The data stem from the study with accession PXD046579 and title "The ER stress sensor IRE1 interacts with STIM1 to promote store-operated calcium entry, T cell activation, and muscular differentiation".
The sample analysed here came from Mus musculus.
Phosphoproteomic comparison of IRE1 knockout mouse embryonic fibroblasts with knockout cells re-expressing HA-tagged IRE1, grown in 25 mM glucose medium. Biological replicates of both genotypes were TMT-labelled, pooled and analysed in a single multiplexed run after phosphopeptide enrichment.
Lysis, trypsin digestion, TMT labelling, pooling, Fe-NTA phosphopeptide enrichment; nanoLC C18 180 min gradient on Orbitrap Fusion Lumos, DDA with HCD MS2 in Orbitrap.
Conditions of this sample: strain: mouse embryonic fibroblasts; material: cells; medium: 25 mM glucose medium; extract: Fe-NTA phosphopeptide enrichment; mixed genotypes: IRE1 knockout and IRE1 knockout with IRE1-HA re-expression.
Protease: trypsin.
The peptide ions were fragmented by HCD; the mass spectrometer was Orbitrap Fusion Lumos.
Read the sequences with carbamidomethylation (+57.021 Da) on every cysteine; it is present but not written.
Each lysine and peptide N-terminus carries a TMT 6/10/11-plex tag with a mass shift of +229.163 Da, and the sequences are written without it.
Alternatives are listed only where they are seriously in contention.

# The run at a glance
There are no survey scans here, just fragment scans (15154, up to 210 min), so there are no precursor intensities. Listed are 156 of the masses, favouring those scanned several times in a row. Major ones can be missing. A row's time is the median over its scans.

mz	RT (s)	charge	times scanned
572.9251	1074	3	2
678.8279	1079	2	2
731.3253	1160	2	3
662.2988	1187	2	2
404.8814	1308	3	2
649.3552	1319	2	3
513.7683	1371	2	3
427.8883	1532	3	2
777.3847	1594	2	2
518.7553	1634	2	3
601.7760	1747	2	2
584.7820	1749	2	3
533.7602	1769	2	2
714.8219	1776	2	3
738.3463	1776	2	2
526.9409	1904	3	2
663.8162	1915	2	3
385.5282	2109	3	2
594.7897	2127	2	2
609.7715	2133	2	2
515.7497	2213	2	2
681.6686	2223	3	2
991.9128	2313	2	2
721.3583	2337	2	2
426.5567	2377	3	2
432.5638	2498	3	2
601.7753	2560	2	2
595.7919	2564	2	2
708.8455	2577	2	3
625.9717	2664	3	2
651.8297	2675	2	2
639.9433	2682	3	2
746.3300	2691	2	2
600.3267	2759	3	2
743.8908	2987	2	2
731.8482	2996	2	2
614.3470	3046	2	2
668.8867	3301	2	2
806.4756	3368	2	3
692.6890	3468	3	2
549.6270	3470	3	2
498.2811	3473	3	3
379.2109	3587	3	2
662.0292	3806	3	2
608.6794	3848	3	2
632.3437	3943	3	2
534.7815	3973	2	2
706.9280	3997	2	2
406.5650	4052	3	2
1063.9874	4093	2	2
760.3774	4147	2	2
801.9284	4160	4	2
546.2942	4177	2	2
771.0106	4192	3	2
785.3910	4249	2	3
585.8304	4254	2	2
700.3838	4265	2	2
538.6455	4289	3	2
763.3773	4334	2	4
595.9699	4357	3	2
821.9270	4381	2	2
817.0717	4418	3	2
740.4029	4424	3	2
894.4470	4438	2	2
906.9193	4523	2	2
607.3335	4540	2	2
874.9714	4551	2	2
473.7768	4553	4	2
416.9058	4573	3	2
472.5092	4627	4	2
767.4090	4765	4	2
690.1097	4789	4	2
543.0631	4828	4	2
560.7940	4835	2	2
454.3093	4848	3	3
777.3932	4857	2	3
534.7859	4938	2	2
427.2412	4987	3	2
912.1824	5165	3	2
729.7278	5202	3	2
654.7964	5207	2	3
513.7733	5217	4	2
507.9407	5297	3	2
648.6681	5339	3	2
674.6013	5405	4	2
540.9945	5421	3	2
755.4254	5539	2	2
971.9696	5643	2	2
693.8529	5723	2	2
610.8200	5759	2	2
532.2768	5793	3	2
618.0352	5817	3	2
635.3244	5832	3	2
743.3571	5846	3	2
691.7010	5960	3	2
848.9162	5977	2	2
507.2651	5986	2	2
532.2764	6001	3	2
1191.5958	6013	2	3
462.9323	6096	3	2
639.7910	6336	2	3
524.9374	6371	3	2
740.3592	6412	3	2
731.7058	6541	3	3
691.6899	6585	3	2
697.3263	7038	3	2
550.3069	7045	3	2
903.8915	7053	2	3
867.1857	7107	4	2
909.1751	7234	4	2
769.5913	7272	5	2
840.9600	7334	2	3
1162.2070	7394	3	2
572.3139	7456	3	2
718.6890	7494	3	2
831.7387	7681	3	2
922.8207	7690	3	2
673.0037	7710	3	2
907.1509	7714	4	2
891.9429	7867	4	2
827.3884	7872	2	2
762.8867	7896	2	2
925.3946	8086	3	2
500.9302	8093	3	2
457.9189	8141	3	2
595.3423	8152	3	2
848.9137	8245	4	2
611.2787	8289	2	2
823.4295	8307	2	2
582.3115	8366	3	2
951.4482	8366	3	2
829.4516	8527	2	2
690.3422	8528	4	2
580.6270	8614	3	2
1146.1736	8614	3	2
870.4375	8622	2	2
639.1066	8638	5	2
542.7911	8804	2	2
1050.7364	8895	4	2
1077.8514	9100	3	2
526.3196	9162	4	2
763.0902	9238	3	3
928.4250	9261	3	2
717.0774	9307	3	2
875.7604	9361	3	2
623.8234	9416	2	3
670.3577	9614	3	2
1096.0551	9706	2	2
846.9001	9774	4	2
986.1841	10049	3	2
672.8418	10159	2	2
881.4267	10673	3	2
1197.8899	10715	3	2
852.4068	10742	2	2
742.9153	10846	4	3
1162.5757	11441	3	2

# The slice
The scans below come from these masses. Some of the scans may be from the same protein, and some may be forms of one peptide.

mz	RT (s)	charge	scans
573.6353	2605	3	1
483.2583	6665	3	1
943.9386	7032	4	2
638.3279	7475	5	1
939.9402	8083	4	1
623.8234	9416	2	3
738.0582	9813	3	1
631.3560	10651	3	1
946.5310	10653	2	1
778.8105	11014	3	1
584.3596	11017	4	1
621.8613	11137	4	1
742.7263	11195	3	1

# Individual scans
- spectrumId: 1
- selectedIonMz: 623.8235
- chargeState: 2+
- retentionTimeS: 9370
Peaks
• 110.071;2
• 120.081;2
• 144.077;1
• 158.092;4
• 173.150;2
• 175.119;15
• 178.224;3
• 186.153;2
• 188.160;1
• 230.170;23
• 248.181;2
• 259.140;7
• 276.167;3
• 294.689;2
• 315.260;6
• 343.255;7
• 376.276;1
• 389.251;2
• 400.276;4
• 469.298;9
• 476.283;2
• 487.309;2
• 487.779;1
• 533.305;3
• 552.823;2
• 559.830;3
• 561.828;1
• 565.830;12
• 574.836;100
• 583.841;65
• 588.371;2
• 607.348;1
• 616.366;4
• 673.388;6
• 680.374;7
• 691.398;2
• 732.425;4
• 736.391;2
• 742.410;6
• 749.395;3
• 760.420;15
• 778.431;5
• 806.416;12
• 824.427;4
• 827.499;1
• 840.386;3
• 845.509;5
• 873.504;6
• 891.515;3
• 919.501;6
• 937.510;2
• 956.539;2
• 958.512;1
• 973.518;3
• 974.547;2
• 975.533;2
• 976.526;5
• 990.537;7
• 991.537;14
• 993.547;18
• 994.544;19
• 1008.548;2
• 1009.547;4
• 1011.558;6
Identified fragments:
120.081  immonium F
158.092  y1-NH3
175.119  y1
230.170  intact tag
259.140  y2-NH3
276.167  y2
315.260  a1
343.255  b1
389.251  y3
400.276  b2
469.298  b3-H3PO4
476.283  y4
533.305  y5
574.836  precursor-H3PO4²⁺
616.366  b4-H3PO4
673.388  b5-H3PO4
680.374  y6
749.395  y7-H3PO4
760.420  b6-H3PO4
806.416  y8-H3PO4
840.386  b6-H2O
873.504  b7-H3PO4
974.547  b8-H3PO4
What it could be: {"LGS[Phospho]FGSITR": "99%"}
From: Filamin-C (Flnc, Q8VHX6)

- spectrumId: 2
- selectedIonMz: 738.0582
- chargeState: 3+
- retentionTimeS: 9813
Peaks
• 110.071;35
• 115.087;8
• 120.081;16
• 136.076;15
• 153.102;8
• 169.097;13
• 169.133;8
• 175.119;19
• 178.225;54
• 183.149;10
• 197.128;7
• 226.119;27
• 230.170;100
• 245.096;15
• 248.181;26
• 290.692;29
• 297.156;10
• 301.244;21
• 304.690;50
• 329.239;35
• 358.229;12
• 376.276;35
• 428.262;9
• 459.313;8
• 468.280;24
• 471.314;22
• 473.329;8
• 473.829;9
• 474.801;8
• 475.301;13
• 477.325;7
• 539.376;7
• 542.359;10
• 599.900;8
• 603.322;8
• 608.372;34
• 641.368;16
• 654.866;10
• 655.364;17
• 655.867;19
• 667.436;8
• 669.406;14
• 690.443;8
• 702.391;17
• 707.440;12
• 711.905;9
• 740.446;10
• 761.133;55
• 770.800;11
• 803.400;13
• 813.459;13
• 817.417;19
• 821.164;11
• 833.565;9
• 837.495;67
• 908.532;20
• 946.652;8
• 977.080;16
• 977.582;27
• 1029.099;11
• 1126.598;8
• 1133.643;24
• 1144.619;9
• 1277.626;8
Identified fragments:
110.071  immonium H
175.119  y1
230.170  intact tag
304.690  b3²⁺
358.229  b1
468.280  b6²⁺
471.314  b2
603.322  y5
608.372  b3
702.391  y6
707.440  b4
817.417  y7
1277.626  y11
What it could be: {"QIHVIDMDTIDVSNLNR": "99%"}
From: NEDD8-activating enzyme E1 catalytic subunit (Uba3, Q8C878)

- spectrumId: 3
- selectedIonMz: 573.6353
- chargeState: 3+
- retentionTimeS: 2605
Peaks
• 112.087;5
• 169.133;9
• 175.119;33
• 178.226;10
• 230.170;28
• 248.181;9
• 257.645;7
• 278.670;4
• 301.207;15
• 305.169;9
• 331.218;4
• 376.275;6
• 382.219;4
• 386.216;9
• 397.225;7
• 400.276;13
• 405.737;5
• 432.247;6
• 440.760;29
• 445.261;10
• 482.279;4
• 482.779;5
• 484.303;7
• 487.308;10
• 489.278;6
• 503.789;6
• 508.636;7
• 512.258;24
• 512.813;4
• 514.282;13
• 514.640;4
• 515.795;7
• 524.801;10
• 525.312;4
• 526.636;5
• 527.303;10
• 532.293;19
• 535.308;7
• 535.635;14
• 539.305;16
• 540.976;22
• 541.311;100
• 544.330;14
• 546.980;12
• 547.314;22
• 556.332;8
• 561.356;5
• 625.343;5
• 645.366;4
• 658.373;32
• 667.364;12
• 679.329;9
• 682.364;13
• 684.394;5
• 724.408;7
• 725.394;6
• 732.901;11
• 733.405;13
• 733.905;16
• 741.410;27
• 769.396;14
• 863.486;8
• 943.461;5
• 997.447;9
Identified fragments:
112.087  immonium R-NH3
175.119  y1
230.170  intact tag
278.670  y4²⁺
301.207  b1
331.218  y2
382.219  internal PQR
400.276  b2
432.247  y7-NH3²⁺
440.760  y7²⁺
482.279  y8-H3PO4²⁺
482.779  y8-H3PO4²⁺ 13C
487.308  b3
539.305  y4-NH3
540.976  precursor-H3PO4³⁺
544.330  b4
556.332  y4
658.373  b5
667.364  y5-NH3
684.394  y5
741.410  b6-H3PO4
863.486  y7-NH3
What it could be: {"AVSGNT[Phospho]PVQPQRR": "99%"}
From: Targeting protein for Xklp2 (Tpx2, A2APB8)

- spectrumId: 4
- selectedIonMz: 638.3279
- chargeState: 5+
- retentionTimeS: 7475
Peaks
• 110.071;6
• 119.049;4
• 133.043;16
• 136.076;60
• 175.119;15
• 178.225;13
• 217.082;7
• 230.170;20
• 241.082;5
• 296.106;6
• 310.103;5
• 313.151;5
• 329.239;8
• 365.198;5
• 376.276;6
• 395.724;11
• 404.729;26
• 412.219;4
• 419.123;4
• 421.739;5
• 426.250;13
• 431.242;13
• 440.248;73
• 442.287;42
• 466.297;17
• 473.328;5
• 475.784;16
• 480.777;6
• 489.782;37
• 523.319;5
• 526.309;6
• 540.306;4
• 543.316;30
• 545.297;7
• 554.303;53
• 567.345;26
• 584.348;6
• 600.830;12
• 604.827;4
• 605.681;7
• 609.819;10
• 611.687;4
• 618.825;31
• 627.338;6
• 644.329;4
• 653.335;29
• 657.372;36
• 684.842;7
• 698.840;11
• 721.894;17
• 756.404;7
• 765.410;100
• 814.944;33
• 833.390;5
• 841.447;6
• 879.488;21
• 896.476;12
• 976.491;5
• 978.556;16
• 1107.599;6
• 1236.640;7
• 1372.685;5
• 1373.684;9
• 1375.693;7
Identified fragments:
110.071  immonium H
133.043  immonium C(cam)
136.076  immonium Y
175.119  y1
217.082  internal SE
230.170  intact tag
313.151  internal PSGA
329.239  b1
395.724  b6-H2O²⁺
404.729  b6²⁺
412.219  internal PSGAV
419.123  internal EEC
431.242  b7-H2O²⁺
440.248  b7²⁺
442.287  y5²⁺
466.297  b2
480.777  b8-H2O²⁺
489.782  b8²⁺
526.309  y4
543.316  y7²⁺
545.297  b9-H2O²⁺
554.303  b9²⁺
567.345  b3
600.830  y8²⁺
609.819  b10-H2O²⁺
618.825  b10²⁺
657.372  y9²⁺
698.840  b11²⁺
721.894  y10²⁺
756.404  y11-H2O²⁺
765.410  y11²⁺
814.944  y12²⁺
879.488  b7
896.476  y13²⁺
976.491  y14²⁺
978.556  b8
1107.599  b9
1236.640  b10
What it could be: {"VHTPSGAVEECYVSELDSDKHTIR": "99%"}
From: Filamin-C (Flnc, Q8VHX6)

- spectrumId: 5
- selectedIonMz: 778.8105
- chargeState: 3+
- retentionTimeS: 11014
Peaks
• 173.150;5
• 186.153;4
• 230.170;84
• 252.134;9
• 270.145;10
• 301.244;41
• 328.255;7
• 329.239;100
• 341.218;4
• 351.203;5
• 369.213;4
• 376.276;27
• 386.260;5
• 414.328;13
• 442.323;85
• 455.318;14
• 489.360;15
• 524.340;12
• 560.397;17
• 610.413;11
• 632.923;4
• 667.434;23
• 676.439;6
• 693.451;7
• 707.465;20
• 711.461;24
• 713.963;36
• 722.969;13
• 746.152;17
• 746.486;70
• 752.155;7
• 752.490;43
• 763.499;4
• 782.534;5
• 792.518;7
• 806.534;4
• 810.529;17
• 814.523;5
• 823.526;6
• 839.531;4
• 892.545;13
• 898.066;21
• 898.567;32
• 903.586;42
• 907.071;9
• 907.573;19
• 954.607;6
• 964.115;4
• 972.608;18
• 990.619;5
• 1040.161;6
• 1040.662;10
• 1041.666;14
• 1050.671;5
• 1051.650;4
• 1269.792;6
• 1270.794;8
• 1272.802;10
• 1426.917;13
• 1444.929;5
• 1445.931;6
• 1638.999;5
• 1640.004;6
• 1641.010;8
Identified fragments:
230.170  intact tag
252.134  internal PAT-H2O
270.145  internal PAT
301.244  a1
329.239  b1
369.213  internal PATV
376.276  y1
414.328  a2
442.323  b2
455.318  internal PK
489.360  y2
560.397  y3
610.413  b4
632.923  b8²⁺
667.434  b9-H3PO4²⁺
693.451  b5-H2O
707.465  y4
711.461  b5
713.963  y9-H3PO4²⁺
746.152  precursor-H3PO4³⁺
763.499  y10-H3PO4²⁺
782.534  a6
792.518  b6-H2O
806.534  y5
810.529  b6
823.526  internal PATVPK
898.066  y13-H3PO4²⁺
898.567  y13-H3PO4²⁺ 13C
903.586  y6
954.607  y14-H3PO4²⁺
972.608  y7-H3PO4
1426.917  y9-H3PO4
What it could be: {"VIPATVPKS[Phospho]PVFALK": "99%"}
From: Targeting protein for Xklp2 (Tpx2, A2APB8)

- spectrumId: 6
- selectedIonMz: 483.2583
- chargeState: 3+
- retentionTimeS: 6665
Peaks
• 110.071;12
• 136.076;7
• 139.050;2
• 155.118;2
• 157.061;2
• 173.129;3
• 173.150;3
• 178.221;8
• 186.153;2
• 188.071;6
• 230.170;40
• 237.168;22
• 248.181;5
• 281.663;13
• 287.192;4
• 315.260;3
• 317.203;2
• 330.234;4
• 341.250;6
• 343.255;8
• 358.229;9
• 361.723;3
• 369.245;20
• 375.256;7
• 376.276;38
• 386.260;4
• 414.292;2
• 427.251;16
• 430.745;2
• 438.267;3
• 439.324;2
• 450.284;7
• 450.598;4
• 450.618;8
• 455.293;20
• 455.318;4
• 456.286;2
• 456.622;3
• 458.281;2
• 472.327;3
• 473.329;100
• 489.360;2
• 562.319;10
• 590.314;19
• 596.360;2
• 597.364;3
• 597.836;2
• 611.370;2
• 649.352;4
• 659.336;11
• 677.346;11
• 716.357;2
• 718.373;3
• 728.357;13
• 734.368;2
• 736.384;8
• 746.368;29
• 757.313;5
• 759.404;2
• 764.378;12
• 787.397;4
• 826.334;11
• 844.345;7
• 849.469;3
Identified fragments:
136.076  immonium Y
230.170  intact tag
237.168  y2²⁺
287.192  b1
330.234  a2
358.229  b2
376.276  y1
427.251  b3-H3PO4
450.598  precursor-H3PO4³⁺
455.318  y2-H2O
473.329  y2
590.314  b4-H3PO4
677.346  b5-H3PO4
757.313  b5-H2O
764.378  b6-H3PO4
844.345  b6-H2O
What it could be: {"GAS[Phospho]YSSIPK": "98%"}
From: Filamin-C (Flnc, Q8VHX6)

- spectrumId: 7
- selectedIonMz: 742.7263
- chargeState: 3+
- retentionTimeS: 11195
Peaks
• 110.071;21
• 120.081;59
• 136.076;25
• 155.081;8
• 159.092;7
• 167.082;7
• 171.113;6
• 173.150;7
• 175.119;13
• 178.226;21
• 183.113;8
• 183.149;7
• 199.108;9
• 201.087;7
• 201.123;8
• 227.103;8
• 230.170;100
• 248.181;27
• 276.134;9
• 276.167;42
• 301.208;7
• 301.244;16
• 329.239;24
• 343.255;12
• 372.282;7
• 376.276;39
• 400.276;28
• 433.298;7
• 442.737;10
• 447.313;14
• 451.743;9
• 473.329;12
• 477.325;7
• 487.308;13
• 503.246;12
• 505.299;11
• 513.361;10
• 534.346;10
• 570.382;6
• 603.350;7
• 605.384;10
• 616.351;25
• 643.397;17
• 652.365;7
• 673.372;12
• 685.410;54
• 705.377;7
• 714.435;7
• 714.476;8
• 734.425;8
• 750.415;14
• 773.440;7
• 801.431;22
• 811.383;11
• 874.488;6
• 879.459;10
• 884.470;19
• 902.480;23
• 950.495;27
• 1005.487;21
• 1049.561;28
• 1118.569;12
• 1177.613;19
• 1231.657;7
Identified fragments:
120.081  immonium F
175.119  y1
230.170  intact tag
276.167  y2
372.282  a2
400.276  b2
487.308  b3
603.350  y5
616.351  b4
673.372  b5
750.415  y6
773.440  a6
801.431  b6
874.488  a7
879.459  y7
884.470  b7-H2O
902.480  b7
950.495  y8
1177.613  b9
What it could be: {"GLSEGQTFQVAEFIVDTR": "99%"}
From: Filamin-C (Flnc, Q8VHX6)
Probably co-isolated: QFAEENGLLFLEASAK/3 at m/z 742.41, with y1 376.276, y2 447.313, b2 505.299, y3 534.346, y4 605.384, b4 705.377, y5 734.425, b7 1005.487, b8 1118.569, b9 1231.657

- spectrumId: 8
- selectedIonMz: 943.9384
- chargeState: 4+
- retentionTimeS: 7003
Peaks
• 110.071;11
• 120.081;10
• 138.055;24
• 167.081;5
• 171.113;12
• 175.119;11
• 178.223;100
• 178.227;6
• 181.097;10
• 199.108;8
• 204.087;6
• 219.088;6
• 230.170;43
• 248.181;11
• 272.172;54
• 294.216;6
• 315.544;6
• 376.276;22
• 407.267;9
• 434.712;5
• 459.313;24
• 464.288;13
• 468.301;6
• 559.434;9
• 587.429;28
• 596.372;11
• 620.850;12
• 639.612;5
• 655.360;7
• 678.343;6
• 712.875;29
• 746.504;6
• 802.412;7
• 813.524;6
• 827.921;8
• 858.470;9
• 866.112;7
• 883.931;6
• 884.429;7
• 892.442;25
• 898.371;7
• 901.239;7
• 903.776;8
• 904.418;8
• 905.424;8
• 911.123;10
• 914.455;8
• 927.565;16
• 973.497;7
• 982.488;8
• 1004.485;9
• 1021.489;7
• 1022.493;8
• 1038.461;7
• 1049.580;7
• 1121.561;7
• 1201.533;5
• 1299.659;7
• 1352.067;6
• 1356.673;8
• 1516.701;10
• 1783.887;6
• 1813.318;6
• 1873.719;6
Identified fragments:
110.071  immonium H
120.081  immonium F
230.170  intact tag
294.216  b1²⁺
376.276  y1
407.267  b3²⁺
459.313  y2-CH4SO
464.288  b4²⁺
559.434  a1
587.429  b1
596.372  y3-CH4SO
620.850  b7²⁺
655.360  b8-H3PO4²⁺
712.875  b9-H3PO4²⁺
813.524  b3
827.921  b11-H3PO4²⁺
858.470  y5-CH4SO
892.442  b12-H3PO4²⁺
927.565  b4
973.497  y6-CH4SO
1299.659  y9-CH4SO
1356.673  y10-CH4SO
1516.701  y11-CH4SO
1783.887  b12-H3PO4
What it could be: {"KPENPSES[Phospho]DTEEPTICGPTQDDFHM[Oxidation]K": "75%", "KPENPS[Phospho]ESDTEEPTICGPTQDDFHM[Oxidation]K": "10%"}
From: Protein SAAL1 (Saal1, Q9D2C2)

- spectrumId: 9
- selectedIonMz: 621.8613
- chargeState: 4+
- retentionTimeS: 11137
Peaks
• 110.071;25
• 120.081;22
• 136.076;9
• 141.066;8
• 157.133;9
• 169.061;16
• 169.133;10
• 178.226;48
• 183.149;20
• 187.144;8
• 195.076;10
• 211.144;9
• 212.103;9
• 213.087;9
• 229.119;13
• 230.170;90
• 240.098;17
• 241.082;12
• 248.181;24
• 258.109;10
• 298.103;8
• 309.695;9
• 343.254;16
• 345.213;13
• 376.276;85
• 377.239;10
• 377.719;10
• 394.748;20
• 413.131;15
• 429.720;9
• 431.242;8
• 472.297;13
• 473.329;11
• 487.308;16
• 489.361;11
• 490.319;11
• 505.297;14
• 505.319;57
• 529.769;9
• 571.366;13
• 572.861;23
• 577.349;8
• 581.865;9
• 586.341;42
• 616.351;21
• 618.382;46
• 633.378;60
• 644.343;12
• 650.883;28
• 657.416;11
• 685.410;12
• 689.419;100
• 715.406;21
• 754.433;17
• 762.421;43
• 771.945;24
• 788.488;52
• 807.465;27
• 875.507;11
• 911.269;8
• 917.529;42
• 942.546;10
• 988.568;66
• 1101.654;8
Identified fragments:
110.071  immonium H
120.081  immonium F
230.170  intact tag
343.254  b1
376.276  y1
472.297  b2
489.361  y2
577.349  y7²⁺
586.341  b3
650.883  y8²⁺
657.416  a4
685.410  b4
715.406  y9²⁺
754.433  b5-H2O
771.945  y10²⁺
807.465  y11²⁺
942.546  b7
What it could be: {"LENVSVALEFLEREHIK": "99%"}
From: Filamin-C (Flnc, Q8VHX6)

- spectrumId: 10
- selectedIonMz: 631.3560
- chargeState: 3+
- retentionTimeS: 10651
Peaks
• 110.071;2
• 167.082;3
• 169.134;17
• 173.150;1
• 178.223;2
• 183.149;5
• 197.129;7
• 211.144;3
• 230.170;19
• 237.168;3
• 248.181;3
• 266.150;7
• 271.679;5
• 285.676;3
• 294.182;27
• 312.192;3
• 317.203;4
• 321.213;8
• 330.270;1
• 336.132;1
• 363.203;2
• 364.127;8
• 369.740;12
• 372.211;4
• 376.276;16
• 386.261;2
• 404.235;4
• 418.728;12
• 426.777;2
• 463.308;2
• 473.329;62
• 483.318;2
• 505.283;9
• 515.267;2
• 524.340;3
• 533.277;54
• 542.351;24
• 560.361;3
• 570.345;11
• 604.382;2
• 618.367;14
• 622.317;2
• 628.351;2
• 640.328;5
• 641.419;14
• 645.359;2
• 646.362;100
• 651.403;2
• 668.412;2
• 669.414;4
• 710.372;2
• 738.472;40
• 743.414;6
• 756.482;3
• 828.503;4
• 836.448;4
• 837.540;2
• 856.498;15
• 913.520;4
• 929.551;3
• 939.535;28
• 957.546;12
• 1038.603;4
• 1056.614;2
Identified fragments:
169.134  internal VP-CO
183.149  internal LP-CO
197.129  internal VP
211.144  internal LP
230.170  intact tag
237.168  y2²⁺
271.679  y3-H3PO4²⁺
294.182  internal PLT-H2O
312.192  internal PLT
317.203  b1
321.213  y4-H3PO4²⁺
364.127  internal PVS[Phospho]
369.740  y5-H3PO4²⁺
376.276  y1
404.235  b2
418.728  y5²⁺
473.329  y2
505.283  a3
515.267  b3-H2O
533.277  b3
542.351  y3-H3PO4
618.367  a4
622.317  y3-H2O
628.351  b4-H2O
640.328  y3
641.419  y4-H3PO4
646.362  b4
738.472  y5-H3PO4
743.414  b5
828.503  a6
836.448  y5
837.540  y6-H3PO4
856.498  b6
929.551  a7
939.535  b7-H2O
957.546  b7
1038.603  b8-H2O
1056.614  b8
What it could be: {"SSELPLTVPVS[Phospho]PK": "99%"}
From: Targeting protein for Xklp2 (Tpx2, A2APB8)

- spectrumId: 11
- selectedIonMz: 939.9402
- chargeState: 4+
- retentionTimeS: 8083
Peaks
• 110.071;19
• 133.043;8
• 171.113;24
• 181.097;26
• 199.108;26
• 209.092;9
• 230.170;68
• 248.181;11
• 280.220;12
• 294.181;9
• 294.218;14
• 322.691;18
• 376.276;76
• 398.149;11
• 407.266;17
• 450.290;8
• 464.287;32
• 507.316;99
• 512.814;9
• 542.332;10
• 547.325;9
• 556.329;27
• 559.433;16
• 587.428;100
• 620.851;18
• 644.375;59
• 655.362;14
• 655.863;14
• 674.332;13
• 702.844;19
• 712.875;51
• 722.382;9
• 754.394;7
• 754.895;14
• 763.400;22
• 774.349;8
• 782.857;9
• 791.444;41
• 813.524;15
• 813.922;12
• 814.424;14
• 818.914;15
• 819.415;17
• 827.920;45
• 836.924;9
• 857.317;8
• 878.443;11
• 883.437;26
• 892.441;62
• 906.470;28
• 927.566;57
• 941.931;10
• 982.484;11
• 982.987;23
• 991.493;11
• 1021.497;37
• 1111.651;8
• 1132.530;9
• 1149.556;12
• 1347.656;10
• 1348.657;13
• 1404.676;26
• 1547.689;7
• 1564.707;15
Identified fragments:
110.071  immonium H
133.043  immonium C(cam)
171.113  internal PT-CO
181.097  internal PT-H2O
199.108  internal PT
230.170  intact tag
294.218  b1²⁺
322.691  y3²⁺
376.276  y1
407.266  b3²⁺
464.287  b4²⁺
507.316  y2
512.814  b5²⁺
547.325  b6-H2O²⁺
556.329  b6²⁺
559.433  a1
587.428  b1
620.851  b7²⁺
644.375  y3
655.362  b8-H3PO4²⁺
655.863  b8-H3PO4²⁺ 13C
674.332  y9²⁺
702.844  y10²⁺
712.875  b9-H3PO4²⁺
763.400  b10-H3PO4²⁺
774.349  y11-NH3²⁺
782.857  y11²⁺
791.444  y4
813.524  b3
827.920  b11-H3PO4²⁺
892.441  b12-H3PO4²⁺
906.470  y5
927.566  b4
991.493  b14-H3PO4²⁺
1021.497  y6
1111.651  b6
1132.530  y7-NH3
1149.556  y7
1347.656  y9
1348.657  y9 13C
1404.676  y10
1547.689  y11-NH3
1564.707  y11
What it could be: {"KPENPSES[Phospho]DTEEPTICGPTQDDFHMK": "98%"}
From: Protein SAAL1 (Saal1, Q9D2C2)

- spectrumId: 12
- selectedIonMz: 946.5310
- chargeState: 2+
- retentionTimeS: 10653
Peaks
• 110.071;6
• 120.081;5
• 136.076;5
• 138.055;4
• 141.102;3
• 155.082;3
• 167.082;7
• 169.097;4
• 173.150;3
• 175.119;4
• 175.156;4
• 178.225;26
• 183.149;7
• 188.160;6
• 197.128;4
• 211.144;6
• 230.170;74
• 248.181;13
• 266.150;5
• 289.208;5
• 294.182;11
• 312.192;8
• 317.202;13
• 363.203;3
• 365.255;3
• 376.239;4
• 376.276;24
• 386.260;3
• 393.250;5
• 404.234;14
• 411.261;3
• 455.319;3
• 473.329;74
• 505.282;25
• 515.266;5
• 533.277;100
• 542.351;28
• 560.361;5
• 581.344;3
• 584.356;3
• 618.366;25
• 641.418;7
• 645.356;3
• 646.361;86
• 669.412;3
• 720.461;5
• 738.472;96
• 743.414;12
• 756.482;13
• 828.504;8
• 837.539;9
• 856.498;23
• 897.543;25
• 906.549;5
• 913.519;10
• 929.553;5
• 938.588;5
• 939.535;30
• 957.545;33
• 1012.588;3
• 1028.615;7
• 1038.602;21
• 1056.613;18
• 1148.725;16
Same neutral mass as scan 10, in a different charge state and at about the same time. The peaks in common include that scan's b3, b4, b5, b6, b7, b8, y1 and y2.
Identified fragments:
183.149  internal LP-CO
197.128  internal VP
211.144  internal LP
230.170  intact tag
289.208  a1
294.182  internal PLT-H2O
312.192  internal PLT
317.202  b1
376.239  a2
376.276  y1
404.234  b2
411.261  internal PLTV
455.319  y2-H2O
473.329  y2
505.282  a3
515.266  b3-H2O
533.277  b3
542.351  y3-H3PO4
618.366  a4
641.418  y4-H3PO4
646.361  b4
738.472  y5-H3PO4
743.414  b5
828.504  a6
837.539  y6-H3PO4
856.498  b6
897.543  precursor-H3PO4²⁺
929.553  a7
938.588  y7-H3PO4
939.535  b7-H2O
957.545  b7
1028.615  a8
1038.602  b8-H2O
1056.613  b8
1148.725  y9-H3PO4
What it could be: {"SSELPLTVPVS[Phospho]PK": "99%"}
From: Targeting protein for Xklp2 (Tpx2, A2APB8)

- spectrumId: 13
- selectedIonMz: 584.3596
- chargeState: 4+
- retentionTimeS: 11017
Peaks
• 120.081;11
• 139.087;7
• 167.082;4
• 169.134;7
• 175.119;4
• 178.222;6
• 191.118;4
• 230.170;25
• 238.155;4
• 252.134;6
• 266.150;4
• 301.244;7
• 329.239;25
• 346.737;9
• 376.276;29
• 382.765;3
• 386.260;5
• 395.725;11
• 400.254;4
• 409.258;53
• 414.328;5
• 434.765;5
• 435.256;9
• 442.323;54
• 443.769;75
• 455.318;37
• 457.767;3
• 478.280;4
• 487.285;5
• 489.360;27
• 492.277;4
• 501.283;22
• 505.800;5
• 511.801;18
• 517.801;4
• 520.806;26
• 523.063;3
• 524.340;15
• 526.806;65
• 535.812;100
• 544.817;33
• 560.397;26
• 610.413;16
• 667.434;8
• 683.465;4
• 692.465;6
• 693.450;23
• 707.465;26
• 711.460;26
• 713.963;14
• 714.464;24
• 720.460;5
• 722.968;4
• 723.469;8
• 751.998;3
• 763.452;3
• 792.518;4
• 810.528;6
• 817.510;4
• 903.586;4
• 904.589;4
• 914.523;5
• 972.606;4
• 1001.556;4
Same neutral mass as scan 5, at another charge and at about the same time. The peaks in common include that scan's b4, b5, b6, y1, y2, y3, y4 and y6.
Identified fragments:
120.081  immonium F
230.170  intact tag
301.244  a1
329.239  b1
376.276  y1
414.328  a2
442.323  b2
489.360  y2
560.397  y3
610.413  b4
667.434  b9-H3PO4²⁺
683.465  a5
693.450  b5-H2O
707.465  y4
711.460  b5
713.963  y9-H3PO4²⁺
714.464  y9-H3PO4²⁺ 13C
792.518  b6-H2O
810.528  b6
903.586  y6
904.589  y6 13C
914.523  b13-H2O²⁺
972.606  y7-H3PO4
What it could be: {"VIPATVPKS[Phospho]PVFALK": "99%"}
From: Targeting protein for Xklp2 (Tpx2, A2APB8)

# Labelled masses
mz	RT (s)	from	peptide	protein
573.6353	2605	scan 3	AVSGNT[Phospho]PVQPQRR	Tpx2
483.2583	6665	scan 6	GAS[Phospho]YSSIPK	Flnc
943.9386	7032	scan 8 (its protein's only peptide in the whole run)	KPENPSES[Phospho]DTEEPTICGPTQDDFHM[Oxidation]K (site uncertain)	Saal1 (rests on one peptide)
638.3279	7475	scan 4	VHTPSGAVEECYVSELDSDKHTIR	Flnc
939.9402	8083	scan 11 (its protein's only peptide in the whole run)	KPENPSES[Phospho]DTEEPTICGPTQDDFHMK	Saal1 (rests on one peptide)
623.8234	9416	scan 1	LGS[Phospho]FGSITR	Flnc
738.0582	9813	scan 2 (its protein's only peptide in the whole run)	QIHVIDMDTIDVSNLNR	Uba3 (rests on one peptide)
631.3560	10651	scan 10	SSELPLTVPVS[Phospho]PK	Tpx2
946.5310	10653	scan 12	SSELPLTVPVS[Phospho]PK	Tpx2
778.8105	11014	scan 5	VIPATVPKS[Phospho]PVFALK	Tpx2
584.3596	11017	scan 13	VIPATVPKS[Phospho]PVFALK	Tpx2
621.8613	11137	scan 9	LENVSVALEFLEREHIK	Flnc
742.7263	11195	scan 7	GLSEGQTFQVAEFIVDTR	Flnc

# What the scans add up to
- Scans 1, 4, 6, 7 and 9: 5 peptides of Filamin-C (Flnc, Q8VHX6). These scans cover residues 98-114, 2051-2068, 2232-2240, 2445-2468 and 2623-2631 of its 2726 residues.
- Scans 3, 5, 10, 12 and 13: 3 peptides of Targeting protein for Xklp2 (Tpx2, A2APB8). These scans cover residues 108-120, 478-492 and 727-739 of its 745 residues.